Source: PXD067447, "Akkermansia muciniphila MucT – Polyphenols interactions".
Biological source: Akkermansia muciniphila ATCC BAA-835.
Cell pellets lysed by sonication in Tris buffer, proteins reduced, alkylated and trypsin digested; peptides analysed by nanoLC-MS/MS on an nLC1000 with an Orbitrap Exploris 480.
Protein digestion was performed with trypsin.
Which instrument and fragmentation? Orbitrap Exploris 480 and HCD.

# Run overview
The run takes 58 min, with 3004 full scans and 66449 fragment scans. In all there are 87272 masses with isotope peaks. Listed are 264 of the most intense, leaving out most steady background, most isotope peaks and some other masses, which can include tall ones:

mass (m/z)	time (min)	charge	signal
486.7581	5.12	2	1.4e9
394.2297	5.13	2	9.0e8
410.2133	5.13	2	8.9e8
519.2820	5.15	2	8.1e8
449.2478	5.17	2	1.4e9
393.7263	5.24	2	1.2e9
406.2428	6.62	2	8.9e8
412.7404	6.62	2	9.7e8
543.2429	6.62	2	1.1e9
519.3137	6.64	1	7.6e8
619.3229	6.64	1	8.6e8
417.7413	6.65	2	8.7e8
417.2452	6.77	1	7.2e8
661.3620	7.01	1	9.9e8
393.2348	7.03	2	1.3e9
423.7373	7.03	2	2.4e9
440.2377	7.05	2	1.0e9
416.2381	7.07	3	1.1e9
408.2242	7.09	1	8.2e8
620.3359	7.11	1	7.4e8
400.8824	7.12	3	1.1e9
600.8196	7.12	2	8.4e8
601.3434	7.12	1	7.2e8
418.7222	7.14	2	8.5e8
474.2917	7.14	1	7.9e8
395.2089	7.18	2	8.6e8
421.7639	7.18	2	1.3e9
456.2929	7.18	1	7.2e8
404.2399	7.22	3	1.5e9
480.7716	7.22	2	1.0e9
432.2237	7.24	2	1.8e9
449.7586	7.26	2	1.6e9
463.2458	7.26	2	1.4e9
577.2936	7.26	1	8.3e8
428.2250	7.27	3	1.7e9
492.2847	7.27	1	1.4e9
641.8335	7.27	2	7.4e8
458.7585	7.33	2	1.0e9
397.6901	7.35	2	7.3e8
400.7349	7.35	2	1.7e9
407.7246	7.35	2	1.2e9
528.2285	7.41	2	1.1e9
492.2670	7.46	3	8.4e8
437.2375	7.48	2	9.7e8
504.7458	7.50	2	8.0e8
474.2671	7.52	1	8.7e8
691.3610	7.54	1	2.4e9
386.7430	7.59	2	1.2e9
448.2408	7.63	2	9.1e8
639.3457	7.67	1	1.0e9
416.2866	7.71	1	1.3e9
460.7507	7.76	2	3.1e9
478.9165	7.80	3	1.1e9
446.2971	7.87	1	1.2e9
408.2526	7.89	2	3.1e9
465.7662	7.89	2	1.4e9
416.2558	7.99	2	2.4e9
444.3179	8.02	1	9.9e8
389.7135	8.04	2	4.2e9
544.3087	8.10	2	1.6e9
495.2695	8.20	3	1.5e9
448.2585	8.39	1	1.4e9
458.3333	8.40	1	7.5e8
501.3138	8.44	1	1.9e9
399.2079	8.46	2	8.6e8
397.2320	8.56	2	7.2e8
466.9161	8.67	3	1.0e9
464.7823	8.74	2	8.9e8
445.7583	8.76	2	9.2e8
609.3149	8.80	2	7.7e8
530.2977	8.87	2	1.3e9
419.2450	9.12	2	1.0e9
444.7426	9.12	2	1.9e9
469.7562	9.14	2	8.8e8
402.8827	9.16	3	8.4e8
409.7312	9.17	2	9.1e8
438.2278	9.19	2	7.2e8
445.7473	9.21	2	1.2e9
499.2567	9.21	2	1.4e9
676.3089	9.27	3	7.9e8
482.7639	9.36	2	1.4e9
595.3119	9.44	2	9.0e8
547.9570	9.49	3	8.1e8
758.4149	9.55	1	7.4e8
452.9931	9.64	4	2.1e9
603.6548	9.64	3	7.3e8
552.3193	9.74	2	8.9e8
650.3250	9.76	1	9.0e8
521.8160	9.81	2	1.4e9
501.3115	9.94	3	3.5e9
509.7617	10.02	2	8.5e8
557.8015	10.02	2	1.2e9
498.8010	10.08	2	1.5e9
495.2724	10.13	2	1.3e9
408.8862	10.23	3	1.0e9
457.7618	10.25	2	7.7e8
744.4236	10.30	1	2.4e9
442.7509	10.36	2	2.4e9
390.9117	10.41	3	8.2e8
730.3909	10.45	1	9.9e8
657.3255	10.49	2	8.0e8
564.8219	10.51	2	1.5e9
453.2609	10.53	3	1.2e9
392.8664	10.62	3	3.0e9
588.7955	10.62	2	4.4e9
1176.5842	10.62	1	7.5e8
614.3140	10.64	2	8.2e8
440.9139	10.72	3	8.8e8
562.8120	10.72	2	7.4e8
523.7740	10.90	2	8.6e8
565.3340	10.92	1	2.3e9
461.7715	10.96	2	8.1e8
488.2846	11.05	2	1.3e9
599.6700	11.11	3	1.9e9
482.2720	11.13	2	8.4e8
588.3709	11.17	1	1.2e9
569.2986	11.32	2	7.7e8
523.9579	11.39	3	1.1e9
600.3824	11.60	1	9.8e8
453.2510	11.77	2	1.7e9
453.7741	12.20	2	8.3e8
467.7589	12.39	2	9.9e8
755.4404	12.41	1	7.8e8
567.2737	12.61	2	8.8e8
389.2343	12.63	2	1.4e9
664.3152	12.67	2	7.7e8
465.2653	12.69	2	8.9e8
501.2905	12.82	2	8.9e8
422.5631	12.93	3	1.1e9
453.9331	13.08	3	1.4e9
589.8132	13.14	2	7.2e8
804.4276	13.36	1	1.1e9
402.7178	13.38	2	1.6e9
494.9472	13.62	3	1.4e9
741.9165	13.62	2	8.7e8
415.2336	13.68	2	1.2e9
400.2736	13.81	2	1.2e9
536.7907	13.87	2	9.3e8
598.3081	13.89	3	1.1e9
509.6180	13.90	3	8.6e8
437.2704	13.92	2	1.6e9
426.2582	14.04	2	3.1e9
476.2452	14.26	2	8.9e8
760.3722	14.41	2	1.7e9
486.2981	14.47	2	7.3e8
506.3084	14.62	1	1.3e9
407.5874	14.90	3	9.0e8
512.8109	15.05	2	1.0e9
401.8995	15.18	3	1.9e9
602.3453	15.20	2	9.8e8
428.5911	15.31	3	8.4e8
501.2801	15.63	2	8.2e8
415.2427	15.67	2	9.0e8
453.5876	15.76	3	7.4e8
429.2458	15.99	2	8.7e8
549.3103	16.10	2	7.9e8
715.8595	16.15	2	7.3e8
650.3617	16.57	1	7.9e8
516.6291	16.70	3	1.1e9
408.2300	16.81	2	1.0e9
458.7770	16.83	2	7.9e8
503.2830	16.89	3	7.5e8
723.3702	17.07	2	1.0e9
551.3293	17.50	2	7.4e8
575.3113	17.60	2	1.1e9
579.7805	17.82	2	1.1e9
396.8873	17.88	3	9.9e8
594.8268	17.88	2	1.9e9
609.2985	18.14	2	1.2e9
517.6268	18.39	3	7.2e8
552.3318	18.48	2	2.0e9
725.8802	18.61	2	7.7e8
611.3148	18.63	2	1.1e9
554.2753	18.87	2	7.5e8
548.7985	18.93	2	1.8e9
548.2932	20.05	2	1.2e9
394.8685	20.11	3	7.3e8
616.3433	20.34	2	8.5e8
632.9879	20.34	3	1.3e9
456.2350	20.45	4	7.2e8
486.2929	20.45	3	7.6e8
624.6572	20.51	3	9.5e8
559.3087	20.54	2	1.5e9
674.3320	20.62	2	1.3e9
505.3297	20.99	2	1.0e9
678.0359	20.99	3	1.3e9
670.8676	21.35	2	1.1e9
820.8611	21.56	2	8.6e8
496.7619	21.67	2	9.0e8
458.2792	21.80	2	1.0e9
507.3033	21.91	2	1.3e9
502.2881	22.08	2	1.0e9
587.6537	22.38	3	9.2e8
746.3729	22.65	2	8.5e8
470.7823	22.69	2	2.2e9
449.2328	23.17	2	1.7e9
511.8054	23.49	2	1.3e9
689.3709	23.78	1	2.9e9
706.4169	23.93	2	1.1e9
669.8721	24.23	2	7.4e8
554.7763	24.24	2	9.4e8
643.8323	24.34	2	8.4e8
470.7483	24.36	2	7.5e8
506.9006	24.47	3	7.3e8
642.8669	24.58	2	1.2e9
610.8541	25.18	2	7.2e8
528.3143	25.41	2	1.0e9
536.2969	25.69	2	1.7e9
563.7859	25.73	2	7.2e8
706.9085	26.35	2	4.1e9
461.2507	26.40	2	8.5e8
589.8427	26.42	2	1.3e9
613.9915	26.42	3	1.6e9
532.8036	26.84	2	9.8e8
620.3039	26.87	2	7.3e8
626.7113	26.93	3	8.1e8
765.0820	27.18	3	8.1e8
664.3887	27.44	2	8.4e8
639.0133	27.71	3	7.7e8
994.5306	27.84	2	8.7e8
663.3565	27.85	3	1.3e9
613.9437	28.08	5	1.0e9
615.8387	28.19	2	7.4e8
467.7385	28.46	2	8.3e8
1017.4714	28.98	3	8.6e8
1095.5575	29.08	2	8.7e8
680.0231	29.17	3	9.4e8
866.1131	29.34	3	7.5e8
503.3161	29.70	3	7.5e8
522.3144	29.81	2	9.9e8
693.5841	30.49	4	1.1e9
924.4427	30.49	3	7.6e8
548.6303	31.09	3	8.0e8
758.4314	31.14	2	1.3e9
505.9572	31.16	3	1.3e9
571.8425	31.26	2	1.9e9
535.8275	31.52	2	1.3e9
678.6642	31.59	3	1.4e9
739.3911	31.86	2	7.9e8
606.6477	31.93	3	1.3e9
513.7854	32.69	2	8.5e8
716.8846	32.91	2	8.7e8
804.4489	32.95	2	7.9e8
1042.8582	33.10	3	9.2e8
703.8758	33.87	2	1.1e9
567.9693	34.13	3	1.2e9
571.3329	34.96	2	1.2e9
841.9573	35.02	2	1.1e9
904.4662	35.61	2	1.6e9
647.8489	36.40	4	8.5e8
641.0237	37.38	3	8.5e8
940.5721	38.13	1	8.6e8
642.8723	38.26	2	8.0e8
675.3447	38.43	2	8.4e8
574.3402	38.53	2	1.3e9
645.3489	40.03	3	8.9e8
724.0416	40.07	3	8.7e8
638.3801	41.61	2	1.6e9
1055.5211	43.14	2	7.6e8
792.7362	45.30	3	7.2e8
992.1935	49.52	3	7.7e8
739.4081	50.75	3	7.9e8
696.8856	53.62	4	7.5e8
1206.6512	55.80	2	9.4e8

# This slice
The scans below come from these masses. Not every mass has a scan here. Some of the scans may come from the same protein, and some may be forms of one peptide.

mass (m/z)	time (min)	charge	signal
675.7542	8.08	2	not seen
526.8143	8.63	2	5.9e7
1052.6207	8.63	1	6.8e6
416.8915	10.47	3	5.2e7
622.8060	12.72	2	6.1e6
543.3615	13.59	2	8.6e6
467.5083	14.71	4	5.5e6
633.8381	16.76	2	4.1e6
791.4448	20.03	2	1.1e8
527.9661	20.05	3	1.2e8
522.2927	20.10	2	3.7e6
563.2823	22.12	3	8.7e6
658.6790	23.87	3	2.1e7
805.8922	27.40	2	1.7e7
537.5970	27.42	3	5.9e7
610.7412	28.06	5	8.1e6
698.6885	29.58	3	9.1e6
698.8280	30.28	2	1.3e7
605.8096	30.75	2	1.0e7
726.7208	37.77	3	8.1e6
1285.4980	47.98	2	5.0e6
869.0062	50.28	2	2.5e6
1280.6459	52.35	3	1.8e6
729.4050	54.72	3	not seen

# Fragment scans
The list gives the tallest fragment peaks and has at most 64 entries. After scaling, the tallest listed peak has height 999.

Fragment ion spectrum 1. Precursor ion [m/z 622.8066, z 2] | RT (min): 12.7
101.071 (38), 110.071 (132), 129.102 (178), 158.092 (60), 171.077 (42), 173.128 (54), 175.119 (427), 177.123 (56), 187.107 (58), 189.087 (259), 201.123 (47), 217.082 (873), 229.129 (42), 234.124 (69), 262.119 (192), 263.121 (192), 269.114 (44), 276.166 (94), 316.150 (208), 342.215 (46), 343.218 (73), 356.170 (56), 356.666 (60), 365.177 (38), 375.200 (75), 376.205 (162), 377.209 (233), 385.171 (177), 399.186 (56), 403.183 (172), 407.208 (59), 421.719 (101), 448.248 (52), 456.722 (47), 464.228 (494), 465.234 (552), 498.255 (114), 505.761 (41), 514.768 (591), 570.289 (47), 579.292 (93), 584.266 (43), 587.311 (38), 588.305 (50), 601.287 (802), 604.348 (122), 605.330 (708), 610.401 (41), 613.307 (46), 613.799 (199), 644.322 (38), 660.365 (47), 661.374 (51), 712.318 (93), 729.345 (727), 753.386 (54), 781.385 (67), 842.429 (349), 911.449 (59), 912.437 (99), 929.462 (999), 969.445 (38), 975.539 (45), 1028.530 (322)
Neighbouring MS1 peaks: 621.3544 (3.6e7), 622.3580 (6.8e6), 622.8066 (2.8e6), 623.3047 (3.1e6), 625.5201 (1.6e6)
Likeliest peptide: SEVSLQHGMTR
Estimated confidence: very strong, 99%
Protein: RNA polymerase, sigma 54 subunit, RpoN (Amuc_0021, B2UL79)
Fragment annotation: 175.119 = y1 | 276.166 = y2 | 407.208 = y3 | 464.228 = y4 | 601.287 = y5 | 729.345 = y6 | 365.177 = y6++ | 842.429 = y7 | 421.719 = y7++ | 929.462 = y8 | 465.234 = y8++ | 1028.530 = y9 | 514.768 = y9++ | 579.292 = y10++ | 217.082 = b2 | 316.150 = b3 | 403.183 = b4 | 644.322 = b6 | 781.385 = b7 | 969.445 = b9 | 158.092 = y1-NH3 | 584.266 = y5-NH3 | 712.318 = y6-NH3 | 356.170 = y6-H2O++ | 356.666 = y6-NH3++ | 911.449 = y8-H2O | 912.437 = y8-NH3 | 456.722 = y8-NH3++ | 505.761 = y9-H2O++ | 570.289 = y10-H2O++ | 385.171 = b4-H2O | 498.255 = b5-H2O | 189.087 = a2 | 753.386 = a7 | 613.799 = prec-H2O++ | 173.128 = internal-SL-CO | 187.107 = internal-VS | 201.123 = internal-SL | 101.071 = Imm-Q | 110.071 = Imm-H

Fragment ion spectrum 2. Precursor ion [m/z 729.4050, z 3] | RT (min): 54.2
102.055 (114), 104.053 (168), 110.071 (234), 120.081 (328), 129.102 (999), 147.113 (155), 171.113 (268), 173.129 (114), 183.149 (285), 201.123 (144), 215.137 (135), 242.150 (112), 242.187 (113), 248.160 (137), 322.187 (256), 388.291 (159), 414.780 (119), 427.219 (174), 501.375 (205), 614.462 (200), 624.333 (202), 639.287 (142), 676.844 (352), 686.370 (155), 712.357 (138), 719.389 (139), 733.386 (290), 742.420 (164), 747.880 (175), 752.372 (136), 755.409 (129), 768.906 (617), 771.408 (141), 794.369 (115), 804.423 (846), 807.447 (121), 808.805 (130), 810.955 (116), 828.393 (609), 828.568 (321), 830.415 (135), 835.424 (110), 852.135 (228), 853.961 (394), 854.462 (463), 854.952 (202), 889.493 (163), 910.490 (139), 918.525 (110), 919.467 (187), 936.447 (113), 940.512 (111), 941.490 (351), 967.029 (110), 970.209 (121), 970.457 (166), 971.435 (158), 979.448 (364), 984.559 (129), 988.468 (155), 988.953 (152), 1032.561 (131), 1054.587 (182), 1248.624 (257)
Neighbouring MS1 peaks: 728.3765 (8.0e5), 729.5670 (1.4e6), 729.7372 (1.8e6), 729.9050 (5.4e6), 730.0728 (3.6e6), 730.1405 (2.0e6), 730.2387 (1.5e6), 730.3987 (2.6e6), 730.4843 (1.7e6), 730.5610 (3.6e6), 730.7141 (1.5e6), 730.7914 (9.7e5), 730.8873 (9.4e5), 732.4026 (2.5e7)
Likeliest peptide: unknown
Several fragments fit a peptide of similar m/z: IAHMGELTMNDMRSITSSIVDILKLK, charge 4, m/z 729.89; its peaks: 147.113 = y1 | 322.187 = b3 | 388.291 = y3 | 501.375 = y4 | 614.462 = y5 | 752.372 = b7

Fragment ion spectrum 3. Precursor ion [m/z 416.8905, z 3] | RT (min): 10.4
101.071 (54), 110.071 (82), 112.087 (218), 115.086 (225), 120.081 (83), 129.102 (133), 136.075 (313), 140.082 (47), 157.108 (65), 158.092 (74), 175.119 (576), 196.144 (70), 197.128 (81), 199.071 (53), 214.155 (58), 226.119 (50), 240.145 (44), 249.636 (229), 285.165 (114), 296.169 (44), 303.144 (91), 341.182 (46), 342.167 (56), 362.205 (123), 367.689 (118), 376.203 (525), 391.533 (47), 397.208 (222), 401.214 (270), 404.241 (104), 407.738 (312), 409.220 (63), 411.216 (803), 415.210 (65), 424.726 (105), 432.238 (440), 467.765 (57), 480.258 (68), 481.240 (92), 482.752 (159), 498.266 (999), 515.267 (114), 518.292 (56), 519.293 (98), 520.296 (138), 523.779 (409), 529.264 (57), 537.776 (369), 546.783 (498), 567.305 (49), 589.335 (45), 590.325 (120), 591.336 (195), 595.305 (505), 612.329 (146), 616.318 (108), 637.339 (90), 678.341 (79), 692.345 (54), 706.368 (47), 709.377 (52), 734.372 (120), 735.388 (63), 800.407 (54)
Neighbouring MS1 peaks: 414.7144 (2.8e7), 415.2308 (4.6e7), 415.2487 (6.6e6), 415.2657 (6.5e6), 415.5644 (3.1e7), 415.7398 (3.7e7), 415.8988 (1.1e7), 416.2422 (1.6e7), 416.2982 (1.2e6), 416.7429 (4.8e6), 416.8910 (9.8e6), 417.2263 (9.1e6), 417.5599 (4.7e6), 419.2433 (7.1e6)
Likeliest peptide: RQFYRPPER
Estimated confidence: very strong, 99%
Protein: Replication-associated recombination protein A (Amuc_1668, B2UM42)
Fragment annotation: 175.119 = y1 | 401.214 = y3 | 498.266 = y4 | 249.636 = y4++ | 409.220 = y6++ | 482.752 = y7++ | 546.783 = y8++ | 285.165 = b2 | 432.238 = b3 | 595.305 = b4 | 376.203 = b5++ | 424.726 = b6++ | 537.776 = b8++ | 157.108 = y1-H2O | 158.092 = y1-NH3 | 480.258 = y4-H2O | 481.240 = y4-NH3 | 637.339 = y5-NH3 | 800.407 = y6-NH3 | 415.210 = b3-NH3 | 734.372 = b5-NH3 | 367.689 = b5-NH3++ | 529.264 = b8-NH3++ | 404.241 = a3 | 567.305 = a4 | 411.216 = prec-NH3+++ | 101.071 = Imm-Q | 112.087 = Imm-R-NH3 | 120.081 = Imm-F | 136.075 = Imm-Y

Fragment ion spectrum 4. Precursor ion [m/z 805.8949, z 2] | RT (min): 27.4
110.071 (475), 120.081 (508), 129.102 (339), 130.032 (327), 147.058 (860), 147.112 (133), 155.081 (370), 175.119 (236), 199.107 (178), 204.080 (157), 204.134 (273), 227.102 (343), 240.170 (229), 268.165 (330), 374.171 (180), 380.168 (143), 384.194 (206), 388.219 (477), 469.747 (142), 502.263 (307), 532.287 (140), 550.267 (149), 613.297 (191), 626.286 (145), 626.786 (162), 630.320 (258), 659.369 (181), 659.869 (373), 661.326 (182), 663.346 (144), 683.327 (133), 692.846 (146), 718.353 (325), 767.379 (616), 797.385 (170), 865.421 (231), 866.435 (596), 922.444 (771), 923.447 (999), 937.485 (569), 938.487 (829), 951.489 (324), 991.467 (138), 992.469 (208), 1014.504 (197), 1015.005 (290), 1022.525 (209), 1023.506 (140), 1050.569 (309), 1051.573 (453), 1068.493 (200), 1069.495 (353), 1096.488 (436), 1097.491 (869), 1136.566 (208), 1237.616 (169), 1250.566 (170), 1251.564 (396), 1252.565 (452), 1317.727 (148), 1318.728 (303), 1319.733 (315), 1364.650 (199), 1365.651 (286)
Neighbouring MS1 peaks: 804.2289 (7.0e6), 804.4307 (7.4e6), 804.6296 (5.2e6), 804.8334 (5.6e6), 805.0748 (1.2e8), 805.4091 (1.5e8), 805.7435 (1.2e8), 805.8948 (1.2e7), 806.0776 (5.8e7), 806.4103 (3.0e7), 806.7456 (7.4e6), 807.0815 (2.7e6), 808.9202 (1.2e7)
Likeliest peptide: PEFTNAFSGLKEDR
Estimated confidence: strong, 90%
Protein: Rubrerythrin diiron-binding domain-containing protein (Amuc_2055, B2UP94) (or a close relative)
Fragment annotation: 175.119 = y1 | 951.489 = y8 | 1022.525 = y9 | 1136.566 = y10 | 1237.616 = y11 | 692.846 = y12++ | 227.102 = b2 | 374.171 = b3 | 661.326 = b12++ | 199.107 = a2 | 797.385 = prec-NH3++ | 120.081 = Imm-F

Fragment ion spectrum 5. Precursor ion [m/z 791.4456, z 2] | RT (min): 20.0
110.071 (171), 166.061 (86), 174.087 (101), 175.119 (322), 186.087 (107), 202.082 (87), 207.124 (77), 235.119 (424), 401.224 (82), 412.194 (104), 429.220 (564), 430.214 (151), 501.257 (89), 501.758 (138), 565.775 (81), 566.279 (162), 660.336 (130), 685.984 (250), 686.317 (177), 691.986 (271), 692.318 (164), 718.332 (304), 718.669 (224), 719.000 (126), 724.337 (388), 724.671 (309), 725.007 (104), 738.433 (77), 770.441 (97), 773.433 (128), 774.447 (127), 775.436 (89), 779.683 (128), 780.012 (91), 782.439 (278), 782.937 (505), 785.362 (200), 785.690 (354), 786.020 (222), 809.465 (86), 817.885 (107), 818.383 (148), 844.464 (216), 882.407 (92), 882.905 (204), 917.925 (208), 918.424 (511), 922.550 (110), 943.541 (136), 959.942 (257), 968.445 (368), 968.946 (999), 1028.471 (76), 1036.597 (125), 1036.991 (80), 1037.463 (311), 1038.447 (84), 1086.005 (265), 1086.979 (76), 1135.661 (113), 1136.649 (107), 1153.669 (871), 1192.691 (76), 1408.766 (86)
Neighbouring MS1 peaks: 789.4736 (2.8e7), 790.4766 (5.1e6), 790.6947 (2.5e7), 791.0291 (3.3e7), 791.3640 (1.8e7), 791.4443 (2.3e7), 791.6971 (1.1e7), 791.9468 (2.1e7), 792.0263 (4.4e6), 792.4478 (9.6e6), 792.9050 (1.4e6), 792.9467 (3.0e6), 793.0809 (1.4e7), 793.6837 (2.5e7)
Likeliest peptide: ANSRPIVALNVGSQR
Estimated confidence: very strong, 99%
Protein: Cell division protein FtsA (CXT95_03045, A0AAX0WL85)
Fragment annotation: 175.119 = y1 | 660.336 = y6 | 773.433 = y7 | 844.464 = y8 | 943.541 = y9 | 1153.669 = y11 | 186.087 = b2 | 429.220 = b4 | 738.433 = b7 | 809.465 = b8 | 922.550 = b9 | 1036.597 = b10 | 1135.661 = b11 | 1192.691 = b12 | 1136.649 = y11-NH3 | 412.194 = b4-NH3 | 401.224 = a4 | 782.439 = prec-H2O++ | 782.937 = prec-NH3++

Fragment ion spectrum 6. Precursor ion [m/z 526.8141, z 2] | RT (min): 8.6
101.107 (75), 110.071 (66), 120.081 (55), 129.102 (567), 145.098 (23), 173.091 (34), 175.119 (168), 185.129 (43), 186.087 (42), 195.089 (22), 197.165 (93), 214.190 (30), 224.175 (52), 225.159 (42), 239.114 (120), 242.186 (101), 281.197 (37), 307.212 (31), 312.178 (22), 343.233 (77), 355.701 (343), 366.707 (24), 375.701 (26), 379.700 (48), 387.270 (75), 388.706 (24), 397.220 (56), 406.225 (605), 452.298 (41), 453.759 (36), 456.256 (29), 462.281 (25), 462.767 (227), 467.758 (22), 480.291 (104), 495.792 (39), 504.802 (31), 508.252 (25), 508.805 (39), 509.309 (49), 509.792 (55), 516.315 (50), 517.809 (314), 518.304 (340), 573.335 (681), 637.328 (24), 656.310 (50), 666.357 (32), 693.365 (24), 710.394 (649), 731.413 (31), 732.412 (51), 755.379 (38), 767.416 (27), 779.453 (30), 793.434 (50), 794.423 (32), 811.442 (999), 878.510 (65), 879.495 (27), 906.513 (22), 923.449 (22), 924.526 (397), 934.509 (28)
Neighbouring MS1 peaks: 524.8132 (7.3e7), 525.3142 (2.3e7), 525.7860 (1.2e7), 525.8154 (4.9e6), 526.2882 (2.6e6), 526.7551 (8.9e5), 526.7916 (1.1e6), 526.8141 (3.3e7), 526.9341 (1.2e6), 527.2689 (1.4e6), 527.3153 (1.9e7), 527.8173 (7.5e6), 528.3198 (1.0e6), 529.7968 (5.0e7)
Likeliest peptide: KLTHGELVR
Estimated confidence: very strong, 99%
Protein: Rubrerythrin diiron-binding domain-containing protein (Amuc_2055, B2UP94)
Fragment annotation: 175.119 = y1 | 387.270 = y3 | 516.315 = y4 | 573.335 = y5 | 710.394 = y6 | 355.701 = y6++ | 811.442 = y7 | 406.225 = y7++ | 924.526 = y8 | 462.767 = y8++ | 242.186 = b2 | 343.233 = b3 | 480.291 = b4 | 666.357 = b6 | 878.510 = b8 | 693.365 = y6-NH3 | 793.434 = y7-H2O | 397.220 = y7-H2O++ | 906.513 = y8-H2O | 453.759 = y8-H2O++ | 224.175 = b2-H2O | 225.159 = b2-NH3 | 462.281 = b4-H2O | 101.107 = a1 | 214.190 = a2 | 452.298 = a4 | 517.809 = prec-H2O++ | 518.304 = prec-NH3++ | 195.089 = internal-HG | 239.114 = internal-TH | 110.071 = Imm-H

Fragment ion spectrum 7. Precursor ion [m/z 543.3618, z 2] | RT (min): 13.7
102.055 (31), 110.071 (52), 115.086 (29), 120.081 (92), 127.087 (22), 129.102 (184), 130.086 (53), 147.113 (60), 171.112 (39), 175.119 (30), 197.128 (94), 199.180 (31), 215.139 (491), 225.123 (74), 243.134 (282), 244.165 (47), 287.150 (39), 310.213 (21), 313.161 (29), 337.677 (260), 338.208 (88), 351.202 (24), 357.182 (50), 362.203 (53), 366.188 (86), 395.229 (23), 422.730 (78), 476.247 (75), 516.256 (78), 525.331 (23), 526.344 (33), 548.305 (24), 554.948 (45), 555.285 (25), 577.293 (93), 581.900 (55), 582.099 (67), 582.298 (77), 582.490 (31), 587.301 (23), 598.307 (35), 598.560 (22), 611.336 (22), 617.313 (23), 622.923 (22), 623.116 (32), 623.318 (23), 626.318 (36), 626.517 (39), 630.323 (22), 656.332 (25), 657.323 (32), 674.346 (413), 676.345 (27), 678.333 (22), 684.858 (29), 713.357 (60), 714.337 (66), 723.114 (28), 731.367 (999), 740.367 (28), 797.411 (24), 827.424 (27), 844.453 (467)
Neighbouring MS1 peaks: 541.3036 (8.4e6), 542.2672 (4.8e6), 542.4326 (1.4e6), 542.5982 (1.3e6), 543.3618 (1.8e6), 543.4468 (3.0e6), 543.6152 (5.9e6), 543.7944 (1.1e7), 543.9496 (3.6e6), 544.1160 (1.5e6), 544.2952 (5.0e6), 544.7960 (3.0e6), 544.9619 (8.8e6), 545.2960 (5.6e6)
Likeliest peptide: not identified
Several fragments fit a peptide of similar m/z: ELLGPTNSQK, charge 2, m/z 543.79; its peaks: 147.113 = y1 | 243.134 = b2 | 362.203 = y3 | 476.247 = y4 | 577.293 = y5 | 611.336 = b6 | 674.346 = y6 | 731.367 = y7 | 844.453 = y8

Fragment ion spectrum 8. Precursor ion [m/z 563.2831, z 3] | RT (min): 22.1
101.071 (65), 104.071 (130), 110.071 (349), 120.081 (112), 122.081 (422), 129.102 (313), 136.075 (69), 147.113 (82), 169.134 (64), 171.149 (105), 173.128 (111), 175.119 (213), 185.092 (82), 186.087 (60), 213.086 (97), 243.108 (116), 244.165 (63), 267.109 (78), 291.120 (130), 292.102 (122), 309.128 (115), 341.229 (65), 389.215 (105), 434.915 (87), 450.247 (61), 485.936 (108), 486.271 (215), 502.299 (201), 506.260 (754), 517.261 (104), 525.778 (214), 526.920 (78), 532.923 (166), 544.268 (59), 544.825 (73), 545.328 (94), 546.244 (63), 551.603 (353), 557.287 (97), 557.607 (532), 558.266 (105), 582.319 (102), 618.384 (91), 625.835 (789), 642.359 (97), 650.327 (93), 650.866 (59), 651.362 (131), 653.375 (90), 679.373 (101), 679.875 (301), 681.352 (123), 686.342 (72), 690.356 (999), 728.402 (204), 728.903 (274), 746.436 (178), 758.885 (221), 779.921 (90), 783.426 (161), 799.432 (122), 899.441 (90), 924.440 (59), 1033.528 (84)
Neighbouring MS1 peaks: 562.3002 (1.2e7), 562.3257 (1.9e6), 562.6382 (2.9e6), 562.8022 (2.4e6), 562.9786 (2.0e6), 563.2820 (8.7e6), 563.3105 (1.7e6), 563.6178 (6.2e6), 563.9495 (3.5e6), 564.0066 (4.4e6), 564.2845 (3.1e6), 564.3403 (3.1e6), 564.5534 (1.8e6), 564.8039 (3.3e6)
Likeliest peptide: GNHESLPFRAEQFR
Estimated confidence: very strong, 99%
Protein: Metallophosphoesterase (Amuc_0149, B2ULU9)
Fragment annotation: 175.119 = y1 | 450.247 = y3 | 650.327 = y5 | 525.778 = y8++ | 582.319 = y9++ | 625.835 = y10++ | 690.356 = y11++ | 758.885 = y12++ | 506.260 = y12+++ | 309.128 = b3 | 1033.528 = y8-NH3 | 517.261 = y8-NH3++ | 681.352 = y11-H2O++ | 291.120 = b3-H2O | 292.102 = b3-NH3 | 557.607 = prec-NH3+++ | 267.109 = internal-HE | 101.071 = Imm-Q | 110.071 = Imm-H | 120.081 = Imm-F

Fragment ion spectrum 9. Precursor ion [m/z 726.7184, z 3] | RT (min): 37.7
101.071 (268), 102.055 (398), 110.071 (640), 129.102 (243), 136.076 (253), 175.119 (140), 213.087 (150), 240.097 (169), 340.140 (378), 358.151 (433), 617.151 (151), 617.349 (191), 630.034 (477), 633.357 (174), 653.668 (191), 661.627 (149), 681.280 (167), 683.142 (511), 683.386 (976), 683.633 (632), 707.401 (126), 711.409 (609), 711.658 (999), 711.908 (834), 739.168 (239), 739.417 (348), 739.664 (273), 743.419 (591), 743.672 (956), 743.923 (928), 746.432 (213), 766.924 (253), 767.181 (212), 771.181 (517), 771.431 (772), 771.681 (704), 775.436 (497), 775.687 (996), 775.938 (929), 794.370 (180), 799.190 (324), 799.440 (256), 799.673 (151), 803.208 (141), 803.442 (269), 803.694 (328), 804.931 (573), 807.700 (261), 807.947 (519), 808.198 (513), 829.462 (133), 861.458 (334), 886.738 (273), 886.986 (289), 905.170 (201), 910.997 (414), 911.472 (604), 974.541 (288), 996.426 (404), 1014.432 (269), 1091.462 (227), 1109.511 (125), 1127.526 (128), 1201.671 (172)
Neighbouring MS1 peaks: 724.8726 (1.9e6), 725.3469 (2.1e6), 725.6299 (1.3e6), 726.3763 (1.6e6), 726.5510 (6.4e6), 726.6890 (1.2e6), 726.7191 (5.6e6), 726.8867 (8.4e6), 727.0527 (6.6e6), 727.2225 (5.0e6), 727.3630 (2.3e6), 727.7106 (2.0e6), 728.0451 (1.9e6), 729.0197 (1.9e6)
Likeliest peptide: no peptide assigned
Several fragments fit a peptide of similar m/z: GYHPDPFYGGILDAFRQPK, charge 3, m/z 726.70; its peaks: 358.151 = b3 | 746.432 = y6 | 861.458 = y7 | 974.541 = y8 | 1091.462 = b10 | 1201.671 = y11

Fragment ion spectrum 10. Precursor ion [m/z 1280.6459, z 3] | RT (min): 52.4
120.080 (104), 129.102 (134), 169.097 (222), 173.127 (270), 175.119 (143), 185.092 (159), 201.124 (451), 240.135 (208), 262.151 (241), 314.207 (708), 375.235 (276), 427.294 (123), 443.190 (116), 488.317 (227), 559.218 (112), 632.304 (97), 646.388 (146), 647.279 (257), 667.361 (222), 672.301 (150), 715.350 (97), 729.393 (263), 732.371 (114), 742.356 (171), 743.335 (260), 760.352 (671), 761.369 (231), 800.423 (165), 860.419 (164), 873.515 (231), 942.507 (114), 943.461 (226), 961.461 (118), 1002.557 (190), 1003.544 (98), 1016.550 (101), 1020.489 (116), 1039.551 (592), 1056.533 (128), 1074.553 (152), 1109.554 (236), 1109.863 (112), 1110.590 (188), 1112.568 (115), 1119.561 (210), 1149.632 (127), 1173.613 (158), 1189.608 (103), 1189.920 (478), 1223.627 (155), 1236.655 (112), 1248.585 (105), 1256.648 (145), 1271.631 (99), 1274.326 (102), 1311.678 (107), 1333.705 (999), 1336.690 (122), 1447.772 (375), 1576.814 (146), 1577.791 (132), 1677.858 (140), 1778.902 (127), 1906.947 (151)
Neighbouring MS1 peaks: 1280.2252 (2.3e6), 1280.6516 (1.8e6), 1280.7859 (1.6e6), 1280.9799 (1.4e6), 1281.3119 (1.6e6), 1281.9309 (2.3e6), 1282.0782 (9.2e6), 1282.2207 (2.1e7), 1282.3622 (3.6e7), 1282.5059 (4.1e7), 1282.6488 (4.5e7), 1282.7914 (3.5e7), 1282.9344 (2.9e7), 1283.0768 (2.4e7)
Likeliest peptide: AQQDGFLPYVENGTVTLVGATTENPSFELNSALLSR isolated at M+1
Estimated confidence: moderate, 80%
Alternatives: AQQDGFLPYVEN[Deamidated]GTVTLVGATTENPSFELNSALLSR (very weak, 15%)
Protein: Replication-associated recombination protein A (Amuc_1668, B2UM42)
Fragment annotation for the first candidate: 175.119 = y1 | 262.151 = y2 | 375.235 = y3 | 488.317 = y4 | 646.388 = y6 | 873.515 = y8 | 1002.557 = y9 | 1149.632 = y10 | 1236.655 = y11 | 1333.705 = y12 | 667.361 = y12++ | 1447.772 = y13 | 1576.814 = y14 | 1677.858 = y15 | 1778.902 = y16 | 1906.947 = y18 | 1110.590 = y21++ | 443.190 = b4 | 647.279 = b6 | 760.352 = b7 | 1020.489 = b9 | 1119.561 = b10 | 1248.585 = b11 | 742.356 = b7-H2O | 743.335 = b7-NH3 | 732.371 = a7 | 1274.326 = prec-H2O+++ | 173.127 = internal-TV-CO | 185.092 = internal-PS | 201.124 = internal-TV | 314.207 = internal-VTL | 120.080 = Imm-F

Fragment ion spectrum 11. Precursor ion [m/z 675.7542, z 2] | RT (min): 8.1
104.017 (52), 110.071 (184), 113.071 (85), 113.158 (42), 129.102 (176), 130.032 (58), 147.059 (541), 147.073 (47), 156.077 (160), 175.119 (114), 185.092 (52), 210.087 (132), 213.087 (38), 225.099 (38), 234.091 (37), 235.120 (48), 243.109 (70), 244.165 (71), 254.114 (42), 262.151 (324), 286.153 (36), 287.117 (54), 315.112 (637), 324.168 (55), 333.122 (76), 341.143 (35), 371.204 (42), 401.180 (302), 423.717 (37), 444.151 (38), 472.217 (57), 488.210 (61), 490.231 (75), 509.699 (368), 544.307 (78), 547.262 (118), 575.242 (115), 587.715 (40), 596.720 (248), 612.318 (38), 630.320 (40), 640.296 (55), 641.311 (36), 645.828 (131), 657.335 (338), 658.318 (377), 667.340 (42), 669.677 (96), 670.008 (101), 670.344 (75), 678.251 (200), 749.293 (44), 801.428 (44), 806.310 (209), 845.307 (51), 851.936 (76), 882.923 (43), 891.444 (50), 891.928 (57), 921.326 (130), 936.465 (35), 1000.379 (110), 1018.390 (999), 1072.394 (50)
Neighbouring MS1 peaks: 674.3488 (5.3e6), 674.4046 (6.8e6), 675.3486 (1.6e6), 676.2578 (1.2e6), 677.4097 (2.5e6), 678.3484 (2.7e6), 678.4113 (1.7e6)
Likeliest peptide: ASC[Propionamide]PDGACSSSASH
Estimated confidence: strong, 90%
Protein: Rubrerythrin diiron-binding domain-containing protein (Amuc_2055, B2UP94)
Fragment annotation: 156.077 = y1 | 243.109 = y2 | 401.180 = y4 | 488.210 = y5 | 575.242 = y6 | 678.251 = y7 | 749.293 = y8 | 806.310 = y9 | 1018.390 = y11 | 509.699 = y11++ | 596.720 = y12++ | 333.122 = b3 | 225.099 = y2-H2O | 1000.379 = y11-H2O | 587.715 = y12-H2O++ | 315.112 = b3-H2O | 185.092 = internal-PD-CO | 213.087 = internal-PD | 341.143 = internal-PDGA | 110.071 = Imm-H

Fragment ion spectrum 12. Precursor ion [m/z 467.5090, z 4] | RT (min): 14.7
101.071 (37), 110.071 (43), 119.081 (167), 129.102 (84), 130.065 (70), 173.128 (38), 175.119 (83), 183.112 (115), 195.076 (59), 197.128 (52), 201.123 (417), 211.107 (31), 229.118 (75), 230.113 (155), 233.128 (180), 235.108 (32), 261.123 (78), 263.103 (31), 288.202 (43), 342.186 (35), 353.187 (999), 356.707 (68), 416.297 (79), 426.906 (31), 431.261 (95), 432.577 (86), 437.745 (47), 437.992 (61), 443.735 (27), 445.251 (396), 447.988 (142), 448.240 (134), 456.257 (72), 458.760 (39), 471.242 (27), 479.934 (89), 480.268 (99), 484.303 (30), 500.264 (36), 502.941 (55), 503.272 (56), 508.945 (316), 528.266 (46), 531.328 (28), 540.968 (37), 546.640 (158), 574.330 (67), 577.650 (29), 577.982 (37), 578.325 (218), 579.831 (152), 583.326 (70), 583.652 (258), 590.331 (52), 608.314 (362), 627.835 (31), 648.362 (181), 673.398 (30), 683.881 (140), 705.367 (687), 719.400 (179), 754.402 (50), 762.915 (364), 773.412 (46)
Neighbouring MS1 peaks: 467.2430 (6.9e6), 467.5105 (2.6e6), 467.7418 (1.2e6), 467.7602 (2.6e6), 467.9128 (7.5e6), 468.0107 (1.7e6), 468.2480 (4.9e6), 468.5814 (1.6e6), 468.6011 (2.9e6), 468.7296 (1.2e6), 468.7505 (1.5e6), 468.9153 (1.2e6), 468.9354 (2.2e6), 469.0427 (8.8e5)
Likeliest peptide: no reliable match

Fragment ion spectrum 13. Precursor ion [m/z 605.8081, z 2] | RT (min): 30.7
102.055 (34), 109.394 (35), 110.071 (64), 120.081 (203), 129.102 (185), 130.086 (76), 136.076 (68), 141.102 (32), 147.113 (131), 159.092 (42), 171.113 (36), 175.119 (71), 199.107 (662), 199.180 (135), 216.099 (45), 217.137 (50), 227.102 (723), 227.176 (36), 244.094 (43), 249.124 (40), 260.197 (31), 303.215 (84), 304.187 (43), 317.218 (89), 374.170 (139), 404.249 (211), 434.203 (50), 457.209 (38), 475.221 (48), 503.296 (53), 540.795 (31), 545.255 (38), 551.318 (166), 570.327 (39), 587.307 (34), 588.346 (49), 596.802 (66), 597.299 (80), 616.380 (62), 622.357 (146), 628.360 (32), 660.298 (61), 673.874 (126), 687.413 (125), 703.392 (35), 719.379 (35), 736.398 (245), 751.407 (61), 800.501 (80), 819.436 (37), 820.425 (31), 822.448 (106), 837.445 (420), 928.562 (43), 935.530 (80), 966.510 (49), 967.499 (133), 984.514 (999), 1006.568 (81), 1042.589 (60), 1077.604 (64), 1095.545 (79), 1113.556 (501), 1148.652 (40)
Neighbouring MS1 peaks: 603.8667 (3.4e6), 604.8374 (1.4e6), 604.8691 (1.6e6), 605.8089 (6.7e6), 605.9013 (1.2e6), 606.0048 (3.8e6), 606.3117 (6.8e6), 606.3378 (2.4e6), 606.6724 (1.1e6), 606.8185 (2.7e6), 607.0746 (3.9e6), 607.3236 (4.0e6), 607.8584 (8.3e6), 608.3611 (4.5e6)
Relative to scan 4, the neutral mass is about 400.17 Da lighter. Recurring here: that scan's b2 and b3. Shifted by that mass: that scan's y8 to 551.318 (y5 here), y9 to 622.357 (y6 here), y10 to 736.398 (y7 here), y11 to 837.445 (y8 here).
Likeliest peptide: PEFTNAFSGLK
Estimated confidence: very strong, 99%
Protein: Rubrerythrin diiron-binding domain-containing protein (Amuc_2055, B2UP94)
Fragment annotation: 147.113 = y1 | 260.197 = y2 | 317.218 = y3 | 404.249 = y4 | 551.318 = y5 | 622.357 = y6 | 736.398 = y7 | 837.445 = y8 | 984.514 = y9 | 1113.556 = y10 | 227.102 = b2 | 374.170 = b3 | 475.221 = b4 | 660.298 = b6 | 129.102 = y1-H2O | 130.086 = y1-NH3 | 719.379 = y7-NH3 | 819.436 = y8-H2O | 820.425 = y8-NH3 | 966.510 = y9-H2O | 1095.545 = y10-H2O | 457.209 = b4-H2O | 199.107 = a2 | 596.802 = prec-H2O++ | 597.299 = prec-NH3++ | 171.113 = internal-GL | 216.099 = internal-TN | 249.124 = internal-FT | 434.203 = internal-FTNA | 102.055 = Imm-E | 120.081 = Imm-F

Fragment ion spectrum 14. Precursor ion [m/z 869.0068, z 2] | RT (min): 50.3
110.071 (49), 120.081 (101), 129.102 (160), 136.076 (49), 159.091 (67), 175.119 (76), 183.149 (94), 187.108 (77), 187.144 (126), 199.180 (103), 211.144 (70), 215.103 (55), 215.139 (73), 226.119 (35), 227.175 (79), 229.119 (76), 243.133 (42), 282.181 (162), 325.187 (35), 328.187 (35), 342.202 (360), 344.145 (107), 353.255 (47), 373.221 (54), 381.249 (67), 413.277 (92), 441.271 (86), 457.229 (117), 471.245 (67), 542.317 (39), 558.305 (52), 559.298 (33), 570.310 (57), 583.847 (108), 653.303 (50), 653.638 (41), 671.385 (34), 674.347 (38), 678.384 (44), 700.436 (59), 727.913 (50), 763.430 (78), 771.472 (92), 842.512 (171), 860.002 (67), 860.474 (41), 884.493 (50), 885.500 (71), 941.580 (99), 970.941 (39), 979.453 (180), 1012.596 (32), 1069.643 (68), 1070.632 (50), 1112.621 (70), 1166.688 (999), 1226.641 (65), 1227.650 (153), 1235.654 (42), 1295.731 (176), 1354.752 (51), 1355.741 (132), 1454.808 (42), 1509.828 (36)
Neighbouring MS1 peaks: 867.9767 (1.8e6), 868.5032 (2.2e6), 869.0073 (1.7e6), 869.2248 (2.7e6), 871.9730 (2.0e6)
Likeliest peptide: LLDVEPGAVAAALEVIR isolated at M+1
Estimated confidence: very strong, 99%
Protein: RNA polymerase, sigma 54 subunit, RpoN (Amuc_0021, B2UL79)
Fragment annotation: 175.119 = y1 | 700.436 = y6 | 771.472 = y7 | 842.512 = y8 | 941.580 = y9 | 1069.643 = y11 | 1166.688 = y12 | 583.847 = y12++ | 1295.731 = y13 | 1509.828 = y15 | 227.175 = b2 | 342.202 = b3 | 441.271 = b4 | 570.310 = b5 | 199.180 = a2 | 413.277 = a4 | 542.317 = a5 | 187.108 = internal-DV-CO | 215.103 = internal-DV | 215.139 = internal-LE-CO | 226.119 = internal-PGA | 229.119 = internal-LD | 243.133 = internal-LE | 325.187 = internal-PGAV | 328.187 = internal-LDV | 344.145 = internal-DVE | 457.229 = internal-LDVE

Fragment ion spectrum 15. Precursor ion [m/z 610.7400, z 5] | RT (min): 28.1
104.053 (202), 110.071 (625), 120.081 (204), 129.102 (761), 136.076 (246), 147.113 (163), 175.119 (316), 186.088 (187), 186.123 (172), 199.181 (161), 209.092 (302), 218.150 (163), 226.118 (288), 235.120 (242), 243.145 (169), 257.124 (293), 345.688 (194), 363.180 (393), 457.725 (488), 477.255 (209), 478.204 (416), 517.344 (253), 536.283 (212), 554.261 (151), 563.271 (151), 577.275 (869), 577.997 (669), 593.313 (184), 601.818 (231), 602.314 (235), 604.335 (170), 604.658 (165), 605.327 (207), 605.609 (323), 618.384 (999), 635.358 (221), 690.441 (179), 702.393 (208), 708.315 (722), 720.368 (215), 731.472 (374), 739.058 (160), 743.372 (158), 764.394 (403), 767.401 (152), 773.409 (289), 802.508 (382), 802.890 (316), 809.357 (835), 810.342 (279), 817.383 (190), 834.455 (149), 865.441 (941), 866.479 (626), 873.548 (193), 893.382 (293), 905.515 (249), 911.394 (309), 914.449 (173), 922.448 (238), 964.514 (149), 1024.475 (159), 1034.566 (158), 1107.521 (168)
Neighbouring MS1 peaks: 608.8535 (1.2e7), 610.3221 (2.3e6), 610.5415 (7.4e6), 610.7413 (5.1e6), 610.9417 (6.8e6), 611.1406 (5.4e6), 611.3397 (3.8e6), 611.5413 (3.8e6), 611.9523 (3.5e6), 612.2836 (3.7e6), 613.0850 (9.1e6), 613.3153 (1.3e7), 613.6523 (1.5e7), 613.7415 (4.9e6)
Likeliest peptide: no peptide assigned
Several fragments fit a peptide of similar m/z: GMNKDTYTLTMVDGMR, charge 3, m/z 611.62; its peaks: 175.119 = y1 | 363.180 = y3 | 478.204 = y4 | 577.275 = y5 | 708.315 = y6 | 810.342 = b7 | 911.394 = b8 | 922.448 = y8 | 1024.475 = b9

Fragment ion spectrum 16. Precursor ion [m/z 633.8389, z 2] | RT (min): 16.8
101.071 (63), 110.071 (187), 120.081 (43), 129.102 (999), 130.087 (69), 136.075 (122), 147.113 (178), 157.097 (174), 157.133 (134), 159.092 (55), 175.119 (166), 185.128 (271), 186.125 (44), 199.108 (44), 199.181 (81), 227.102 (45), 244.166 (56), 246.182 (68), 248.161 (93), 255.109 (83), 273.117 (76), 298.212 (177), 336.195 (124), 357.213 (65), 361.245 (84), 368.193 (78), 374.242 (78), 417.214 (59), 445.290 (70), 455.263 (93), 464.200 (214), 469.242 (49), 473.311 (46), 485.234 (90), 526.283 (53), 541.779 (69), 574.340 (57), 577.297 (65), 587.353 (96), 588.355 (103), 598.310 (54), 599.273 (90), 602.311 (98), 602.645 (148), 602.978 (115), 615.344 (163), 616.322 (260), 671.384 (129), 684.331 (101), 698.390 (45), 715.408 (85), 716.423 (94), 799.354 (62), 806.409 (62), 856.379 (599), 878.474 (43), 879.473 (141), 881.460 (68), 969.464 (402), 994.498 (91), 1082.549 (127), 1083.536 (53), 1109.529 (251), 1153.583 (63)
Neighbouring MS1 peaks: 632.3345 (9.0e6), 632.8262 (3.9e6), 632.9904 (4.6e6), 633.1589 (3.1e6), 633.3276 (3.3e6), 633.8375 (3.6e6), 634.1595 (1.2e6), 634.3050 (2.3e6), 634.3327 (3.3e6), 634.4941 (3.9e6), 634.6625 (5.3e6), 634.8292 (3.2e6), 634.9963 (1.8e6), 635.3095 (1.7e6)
Likeliest peptide: IAIIGDTHDSPK
Estimated confidence: very strong, 99%
Protein: Metallophosphoesterase (Amuc_0149, B2ULU9)
Fragment annotation: 147.113 = y1 | 244.166 = y2 | 684.331 = y6 | 799.354 = y7 | 856.379 = y8 | 969.464 = y9 | 485.234 = y9++ | 1082.549 = y10 | 541.779 = y10++ | 1153.583 = y11 | 577.297 = y11++ | 185.128 = b2 | 298.212 = b3 | 129.102 = y1-H2O | 130.087 = y1-NH3 | 157.133 = a2 | 110.071 = Imm-H
Likely interfering peptide: GVDDYQNVQVK, charge 2, m/z 632.81; its peaks: 157.097 = b2 | 246.182 = y2 | 374.242 = y3 | 473.311 = y4 | 587.353 = y5 | 715.408 = y6 | 878.474 = y7

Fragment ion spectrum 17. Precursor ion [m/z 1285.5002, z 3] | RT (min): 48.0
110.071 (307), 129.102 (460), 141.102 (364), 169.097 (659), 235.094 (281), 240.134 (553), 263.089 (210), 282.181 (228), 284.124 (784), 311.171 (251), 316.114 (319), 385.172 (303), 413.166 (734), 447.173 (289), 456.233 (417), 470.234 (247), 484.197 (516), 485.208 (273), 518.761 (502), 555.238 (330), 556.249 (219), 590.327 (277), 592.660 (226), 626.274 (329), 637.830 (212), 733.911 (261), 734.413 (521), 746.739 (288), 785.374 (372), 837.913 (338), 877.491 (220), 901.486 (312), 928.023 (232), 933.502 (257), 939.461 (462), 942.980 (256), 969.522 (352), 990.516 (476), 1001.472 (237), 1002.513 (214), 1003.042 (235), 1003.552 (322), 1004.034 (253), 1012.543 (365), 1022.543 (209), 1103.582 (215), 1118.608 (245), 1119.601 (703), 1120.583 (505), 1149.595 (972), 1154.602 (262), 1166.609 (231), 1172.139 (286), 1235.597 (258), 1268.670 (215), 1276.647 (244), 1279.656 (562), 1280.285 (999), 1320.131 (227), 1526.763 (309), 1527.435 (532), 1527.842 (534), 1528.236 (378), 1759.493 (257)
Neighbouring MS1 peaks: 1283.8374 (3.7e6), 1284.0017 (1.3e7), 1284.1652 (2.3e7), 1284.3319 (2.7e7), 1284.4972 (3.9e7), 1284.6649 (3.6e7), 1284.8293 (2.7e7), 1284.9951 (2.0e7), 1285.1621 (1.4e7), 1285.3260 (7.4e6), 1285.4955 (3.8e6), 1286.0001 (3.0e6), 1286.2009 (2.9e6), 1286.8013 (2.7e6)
Likeliest peptide: not identified

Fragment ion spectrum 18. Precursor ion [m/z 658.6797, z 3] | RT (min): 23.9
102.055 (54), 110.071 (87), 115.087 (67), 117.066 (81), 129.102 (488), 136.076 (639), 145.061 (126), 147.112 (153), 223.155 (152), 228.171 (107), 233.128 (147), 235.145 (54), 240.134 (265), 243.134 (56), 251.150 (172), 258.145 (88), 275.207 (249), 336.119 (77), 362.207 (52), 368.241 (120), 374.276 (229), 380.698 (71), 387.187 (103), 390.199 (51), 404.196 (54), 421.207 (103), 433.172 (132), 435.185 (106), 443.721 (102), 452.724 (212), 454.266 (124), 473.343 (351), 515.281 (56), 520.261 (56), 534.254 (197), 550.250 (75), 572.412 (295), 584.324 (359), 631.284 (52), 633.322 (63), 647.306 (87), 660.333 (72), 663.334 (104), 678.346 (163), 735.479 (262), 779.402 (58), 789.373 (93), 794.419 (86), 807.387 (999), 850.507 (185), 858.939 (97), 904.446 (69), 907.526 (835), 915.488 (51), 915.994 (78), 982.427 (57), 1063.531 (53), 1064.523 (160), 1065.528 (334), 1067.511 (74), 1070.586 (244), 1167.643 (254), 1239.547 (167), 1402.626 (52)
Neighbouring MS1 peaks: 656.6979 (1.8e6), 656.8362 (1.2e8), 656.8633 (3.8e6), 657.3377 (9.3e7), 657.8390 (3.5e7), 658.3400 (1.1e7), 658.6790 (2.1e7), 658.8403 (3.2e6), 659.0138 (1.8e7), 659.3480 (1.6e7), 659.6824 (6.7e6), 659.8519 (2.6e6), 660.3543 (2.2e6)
Likeliest peptide: no peptide assigned

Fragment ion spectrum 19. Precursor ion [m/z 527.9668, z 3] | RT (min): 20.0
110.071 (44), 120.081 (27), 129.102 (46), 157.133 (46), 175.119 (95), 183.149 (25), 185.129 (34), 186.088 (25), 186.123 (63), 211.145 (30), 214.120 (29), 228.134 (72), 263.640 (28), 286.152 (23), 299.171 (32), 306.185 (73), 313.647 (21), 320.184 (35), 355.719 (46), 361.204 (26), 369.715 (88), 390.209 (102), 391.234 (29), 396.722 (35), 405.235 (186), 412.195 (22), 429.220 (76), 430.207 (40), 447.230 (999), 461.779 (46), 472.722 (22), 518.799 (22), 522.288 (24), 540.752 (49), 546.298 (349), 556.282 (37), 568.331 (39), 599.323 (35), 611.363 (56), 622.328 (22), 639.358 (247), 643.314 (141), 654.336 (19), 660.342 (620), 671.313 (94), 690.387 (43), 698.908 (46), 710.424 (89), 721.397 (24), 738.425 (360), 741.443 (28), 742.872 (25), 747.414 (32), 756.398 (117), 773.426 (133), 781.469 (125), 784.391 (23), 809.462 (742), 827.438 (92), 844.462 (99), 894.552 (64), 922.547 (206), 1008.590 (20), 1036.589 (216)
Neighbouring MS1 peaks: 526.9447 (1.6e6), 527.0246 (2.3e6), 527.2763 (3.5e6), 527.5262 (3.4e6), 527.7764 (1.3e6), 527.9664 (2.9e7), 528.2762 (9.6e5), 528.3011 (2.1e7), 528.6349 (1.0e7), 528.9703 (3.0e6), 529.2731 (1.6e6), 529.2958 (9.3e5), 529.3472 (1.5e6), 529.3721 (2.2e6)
The same neutral mass as scan 5, at another charge and at about the same time. The peaks in common include that scan's b7, b8, b9, b10, y1, y6, y7 and y8.
Likeliest peptide: ANSRPIVALNVGSQR
Estimated confidence: very strong, 99%
Protein: Cell division protein FtsA (CXT95_03045, A0AAX0WL85)
Fragment annotation: 175.119 = y1 | 390.209 = y3 | 447.230 = y4 | 546.298 = y5 | 660.342 = y6 | 773.426 = y7 | 844.462 = y8 | 698.908 = y13++ | 186.088 = b2 | 429.220 = b4 | 263.640 = b5++ | 639.358 = b6 | 320.184 = b6++ | 738.425 = b7 | 369.715 = b7++ | 809.462 = b8 | 405.235 = b8++ | 922.547 = b9 | 461.779 = b9++ | 1036.589 = b10 | 518.799 = b10++ | 568.331 = b11++ | 286.152 = y2-NH3 | 430.207 = y4-NH3 | 643.314 = y6-NH3 | 756.398 = y7-NH3 | 827.438 = y8-NH3 | 690.387 = y13-NH3++ | 747.414 = y14-NH3++ | 412.195 = b4-NH3 | 622.328 = b6-NH3 | 721.397 = b7-NH3 | 361.204 = b7-NH3++ | 396.722 = b8-NH3++ | 611.363 = a6 | 781.469 = a8 | 894.552 = a9 | 1008.590 = a10 | 522.288 = prec-NH3+++ | 157.133 = internal-AL-CO | 183.149 = internal-PI-CO | 185.129 = internal-AL | 186.123 = internal-NV-CO | 211.145 = internal-PI | 214.120 = internal-NV | 228.134 = internal-LN | 299.171 = internal-ALN

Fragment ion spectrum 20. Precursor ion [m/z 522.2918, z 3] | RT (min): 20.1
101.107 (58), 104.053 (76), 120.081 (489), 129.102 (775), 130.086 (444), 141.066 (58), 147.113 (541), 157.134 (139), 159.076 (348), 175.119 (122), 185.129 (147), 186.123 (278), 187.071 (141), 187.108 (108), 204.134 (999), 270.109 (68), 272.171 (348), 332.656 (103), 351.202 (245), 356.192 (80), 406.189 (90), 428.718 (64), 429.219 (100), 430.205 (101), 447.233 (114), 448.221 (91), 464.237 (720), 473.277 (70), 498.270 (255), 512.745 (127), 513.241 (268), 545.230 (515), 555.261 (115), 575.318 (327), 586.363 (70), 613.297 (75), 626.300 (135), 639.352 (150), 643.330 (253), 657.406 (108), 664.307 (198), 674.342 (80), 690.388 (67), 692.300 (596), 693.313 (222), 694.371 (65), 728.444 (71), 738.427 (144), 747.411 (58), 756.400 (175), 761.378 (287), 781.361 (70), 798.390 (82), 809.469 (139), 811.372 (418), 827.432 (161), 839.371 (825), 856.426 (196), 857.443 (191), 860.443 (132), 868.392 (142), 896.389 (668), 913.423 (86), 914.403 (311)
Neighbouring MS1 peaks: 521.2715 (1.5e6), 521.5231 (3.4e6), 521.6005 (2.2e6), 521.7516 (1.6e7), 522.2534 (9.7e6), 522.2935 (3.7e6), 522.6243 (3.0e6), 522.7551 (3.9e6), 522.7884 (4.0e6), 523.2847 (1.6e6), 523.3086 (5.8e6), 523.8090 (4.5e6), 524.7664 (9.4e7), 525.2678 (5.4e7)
Likeliest peptide: ANSRPIVALN[Ammonia-loss]VGSQR
Estimated confidence: very weak, 35%
Protein: Cell division protein FtsA (CXT95_03045, A0AAX0WL85), if the peptide is right
Fragment annotation: 175.119 = y1 | 447.233 = y4 | 756.400 = y7 | 827.432 = y8 | 690.388 = y13++ | 747.411 = y14++ | 429.219 = b4 | 639.352 = b6 | 738.427 = b7 | 809.469 = b8 | 430.205 = y4-NH3 | 626.300 = y6-NH3

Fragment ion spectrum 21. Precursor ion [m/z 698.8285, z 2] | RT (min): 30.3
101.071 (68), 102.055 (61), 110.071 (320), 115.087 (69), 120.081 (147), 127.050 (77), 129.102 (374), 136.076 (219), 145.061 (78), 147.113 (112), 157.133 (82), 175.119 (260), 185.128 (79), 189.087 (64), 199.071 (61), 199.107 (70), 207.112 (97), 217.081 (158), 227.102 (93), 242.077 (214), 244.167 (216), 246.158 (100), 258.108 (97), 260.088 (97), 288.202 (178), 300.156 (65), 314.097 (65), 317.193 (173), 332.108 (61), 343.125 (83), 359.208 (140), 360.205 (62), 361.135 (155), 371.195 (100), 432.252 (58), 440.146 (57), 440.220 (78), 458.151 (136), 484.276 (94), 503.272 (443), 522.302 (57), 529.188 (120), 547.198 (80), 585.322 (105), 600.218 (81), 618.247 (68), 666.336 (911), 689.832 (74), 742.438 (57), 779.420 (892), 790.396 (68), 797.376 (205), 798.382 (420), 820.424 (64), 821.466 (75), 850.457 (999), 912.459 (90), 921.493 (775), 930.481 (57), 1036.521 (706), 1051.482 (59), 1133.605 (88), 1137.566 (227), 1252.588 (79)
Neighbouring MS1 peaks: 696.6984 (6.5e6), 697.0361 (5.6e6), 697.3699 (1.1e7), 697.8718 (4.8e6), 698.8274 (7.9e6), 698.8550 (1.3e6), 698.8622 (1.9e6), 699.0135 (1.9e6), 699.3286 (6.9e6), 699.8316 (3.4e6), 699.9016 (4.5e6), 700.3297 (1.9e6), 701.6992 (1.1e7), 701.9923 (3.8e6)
Likeliest peptide: GSDTDAALYWAAR
Estimated confidence: very strong, 99%
Protein: Replication-associated recombination protein A (Amuc_1668, B2UM42)
Fragment annotation: 175.119 = y1 | 246.158 = y2 | 317.193 = y3 | 503.272 = y4 | 666.336 = y5 | 779.420 = y6 | 850.457 = y7 | 921.493 = y8 | 1036.521 = y9 | 1137.566 = y10 | 1252.588 = y11 | 145.061 = b2 | 260.088 = b3 | 361.135 = b4 | 547.198 = b6 | 127.050 = b2-H2O | 242.077 = b3-H2O | 343.125 = b4-H2O | 458.151 = b5-H2O | 529.188 = b6-H2O | 157.133 = internal-AL-CO | 185.128 = internal-AL | 189.087 = internal-DT-CO | 199.071 = internal-DT-H2O | 217.081 = internal-DT | 258.108 = internal-DAA | 314.097 = internal-DTD-H2O | 332.108 = internal-DTD | 371.195 = internal-DAAL | 136.076 = Imm-Y

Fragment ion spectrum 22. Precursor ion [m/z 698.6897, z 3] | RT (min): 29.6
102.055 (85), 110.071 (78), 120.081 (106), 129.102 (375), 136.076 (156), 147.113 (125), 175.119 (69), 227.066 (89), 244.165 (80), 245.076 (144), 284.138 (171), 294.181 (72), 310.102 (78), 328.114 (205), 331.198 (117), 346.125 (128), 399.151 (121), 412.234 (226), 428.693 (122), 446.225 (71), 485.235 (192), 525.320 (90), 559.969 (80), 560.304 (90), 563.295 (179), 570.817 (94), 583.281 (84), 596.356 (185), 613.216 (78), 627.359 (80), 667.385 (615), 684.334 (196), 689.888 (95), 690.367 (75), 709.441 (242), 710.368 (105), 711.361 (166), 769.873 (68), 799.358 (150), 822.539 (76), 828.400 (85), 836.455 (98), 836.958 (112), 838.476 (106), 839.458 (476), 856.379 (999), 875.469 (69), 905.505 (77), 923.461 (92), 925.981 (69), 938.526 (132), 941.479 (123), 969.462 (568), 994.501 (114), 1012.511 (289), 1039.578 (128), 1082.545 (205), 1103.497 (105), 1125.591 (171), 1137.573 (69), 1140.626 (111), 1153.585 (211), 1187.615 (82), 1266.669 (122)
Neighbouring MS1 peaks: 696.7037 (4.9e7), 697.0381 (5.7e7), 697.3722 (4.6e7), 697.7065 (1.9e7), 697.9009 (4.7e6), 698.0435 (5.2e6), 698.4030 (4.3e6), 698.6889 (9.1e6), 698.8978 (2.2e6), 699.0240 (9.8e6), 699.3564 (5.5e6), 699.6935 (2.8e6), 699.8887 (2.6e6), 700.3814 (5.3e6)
Against scan 16, the neutral mass is about 827.38 Da heavier. Shared peaks include scan 16's y2, y6, y7, y8, y9, y9++, y10 and y11. Moved by the same mass: scan 16's b2 to 1012.511 (b9 here), b3 to 1125.591 (b10 here).
Likeliest peptide: EDTAPWKIAIIGDTHDSPK
Estimated confidence: very strong, 99%
Protein: Metallophosphoesterase (Amuc_0149, B2ULU9)
Fragment annotation: 147.113 = y1 | 244.165 = y2 | 331.198 = y3 | 446.225 = y4 | 583.281 = y5 | 684.334 = y6 | 799.358 = y7 | 856.379 = y8 | 428.693 = y8++ | 969.462 = y9 | 485.235 = y9++ | 1082.545 = y10 | 1153.585 = y11 | 1266.669 = y12 | 839.458 = y15++ | 245.076 = b2 | 346.125 = b3 | 941.479 = b8 | 1012.511 = b9 | 1125.591 = b10 | 563.295 = b10++ | 129.102 = y1-H2O | 227.066 = b2-H2O | 328.114 = b3-H2O | 399.151 = b4-H2O | 923.461 = b8-H2O | 994.501 = b9-H2O | 102.055 = a1 | 284.138 = internal-PW | 412.234 = internal-PWK | 525.320 = internal-PWKI | 596.356 = internal-PWKIA | 709.441 = internal-PWKIAI | 110.071 = Imm-H

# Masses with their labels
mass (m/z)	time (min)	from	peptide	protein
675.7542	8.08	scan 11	ASC[Propionamide]PDGACSSSASH	Rubrerythrin diiron-binding domain-containing protein (B2UP94)
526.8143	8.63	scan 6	KLTHGELVR	Rubrerythrin diiron-binding domain-containing protein (B2UP94)
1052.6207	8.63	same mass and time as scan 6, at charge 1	KLTHGELVR	Rubrerythrin diiron-binding domain-containing protein (B2UP94)
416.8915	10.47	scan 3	RQFYRPPER	Replication-associated recombination protein A (B2UM42)
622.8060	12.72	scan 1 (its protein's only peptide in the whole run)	SEVSLQHGMTR	RNA polymerase, sigma 54 subunit, RpoN (B2UL79) (rests on one peptide)
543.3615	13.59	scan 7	unassigned	-
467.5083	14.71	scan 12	unassigned	-
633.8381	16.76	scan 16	IAIIGDTHDSPK	Metallophosphoesterase (B2ULU9)
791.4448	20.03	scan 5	ANSRPIVALNVGSQR	Cell division protein FtsA (A0AAX0WL85)
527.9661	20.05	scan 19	ANSRPIVALNVGSQR	Cell division protein FtsA (A0AAX0WL85)
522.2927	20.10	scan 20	ANSRPIVALN[Ammonia-loss]VGSQR (only a guess)	Cell division protein FtsA (A0AAX0WL85), if the peptide is right
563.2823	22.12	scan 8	GNHESLPFRAEQFR	Metallophosphoesterase (B2ULU9)
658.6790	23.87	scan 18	unassigned	-
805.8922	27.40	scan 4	PEFTNAFSGLKEDR	Rubrerythrin diiron-binding domain-containing protein (B2UP94) (or a close relative)
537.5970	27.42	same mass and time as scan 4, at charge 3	PEFTNAFSGLKEDR	Rubrerythrin diiron-binding domain-containing protein (B2UP94) (or a close relative)
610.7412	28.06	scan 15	unassigned	-
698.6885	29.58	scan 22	EDTAPWKIAIIGDTHDSPK	Metallophosphoesterase (B2ULU9)
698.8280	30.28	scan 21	GSDTDAALYWAAR	Replication-associated recombination protein A (B2UM42)
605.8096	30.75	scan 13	PEFTNAFSGLK	Rubrerythrin diiron-binding domain-containing protein (B2UP94)
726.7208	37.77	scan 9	unassigned	-
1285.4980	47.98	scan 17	unassigned	-
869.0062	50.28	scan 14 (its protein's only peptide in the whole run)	LLDVEPGAVAAALEVIR isolated at M+1	RNA polymerase, sigma 54 subunit, RpoN (B2UL79) (rests on one peptide)
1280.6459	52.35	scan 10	AQQDGFLPYVENGTVTLVGATTENPSFELNSALLSR isolated at M+1 (uncertain)	Replication-associated recombination protein A (B2UM42)
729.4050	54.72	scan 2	unassigned	-

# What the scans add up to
- Scans 1 and 14: 2 peptides of RNA polymerase, sigma 54 subunit, RpoN (Amuc_0021, B2UL79). These scans cover residues 2-12 and 217-233 of its 465 residues.
- Scans 3, 10 and 21: 3 peptides of Replication-associated recombination protein A (Amuc_1668, B2UM42). These scans cover residues 127-162, 265-277 and 409-417 of its 463 residues.
- Scans 4, 6, 11 and 13: 4 peptides of Rubrerythrin diiron-binding domain-containing protein (Amuc_2055, B2UP94). These scans cover residues 2-24 and 101-114 of its 114 residues. 1 of the peptides could also come from a close relative.
- Scans 8, 16 and 22: 3 peptides of Metallophosphoesterase (Amuc_0149, B2ULU9). These scans cover residues 18-36 and 104-117 of its 327 residues.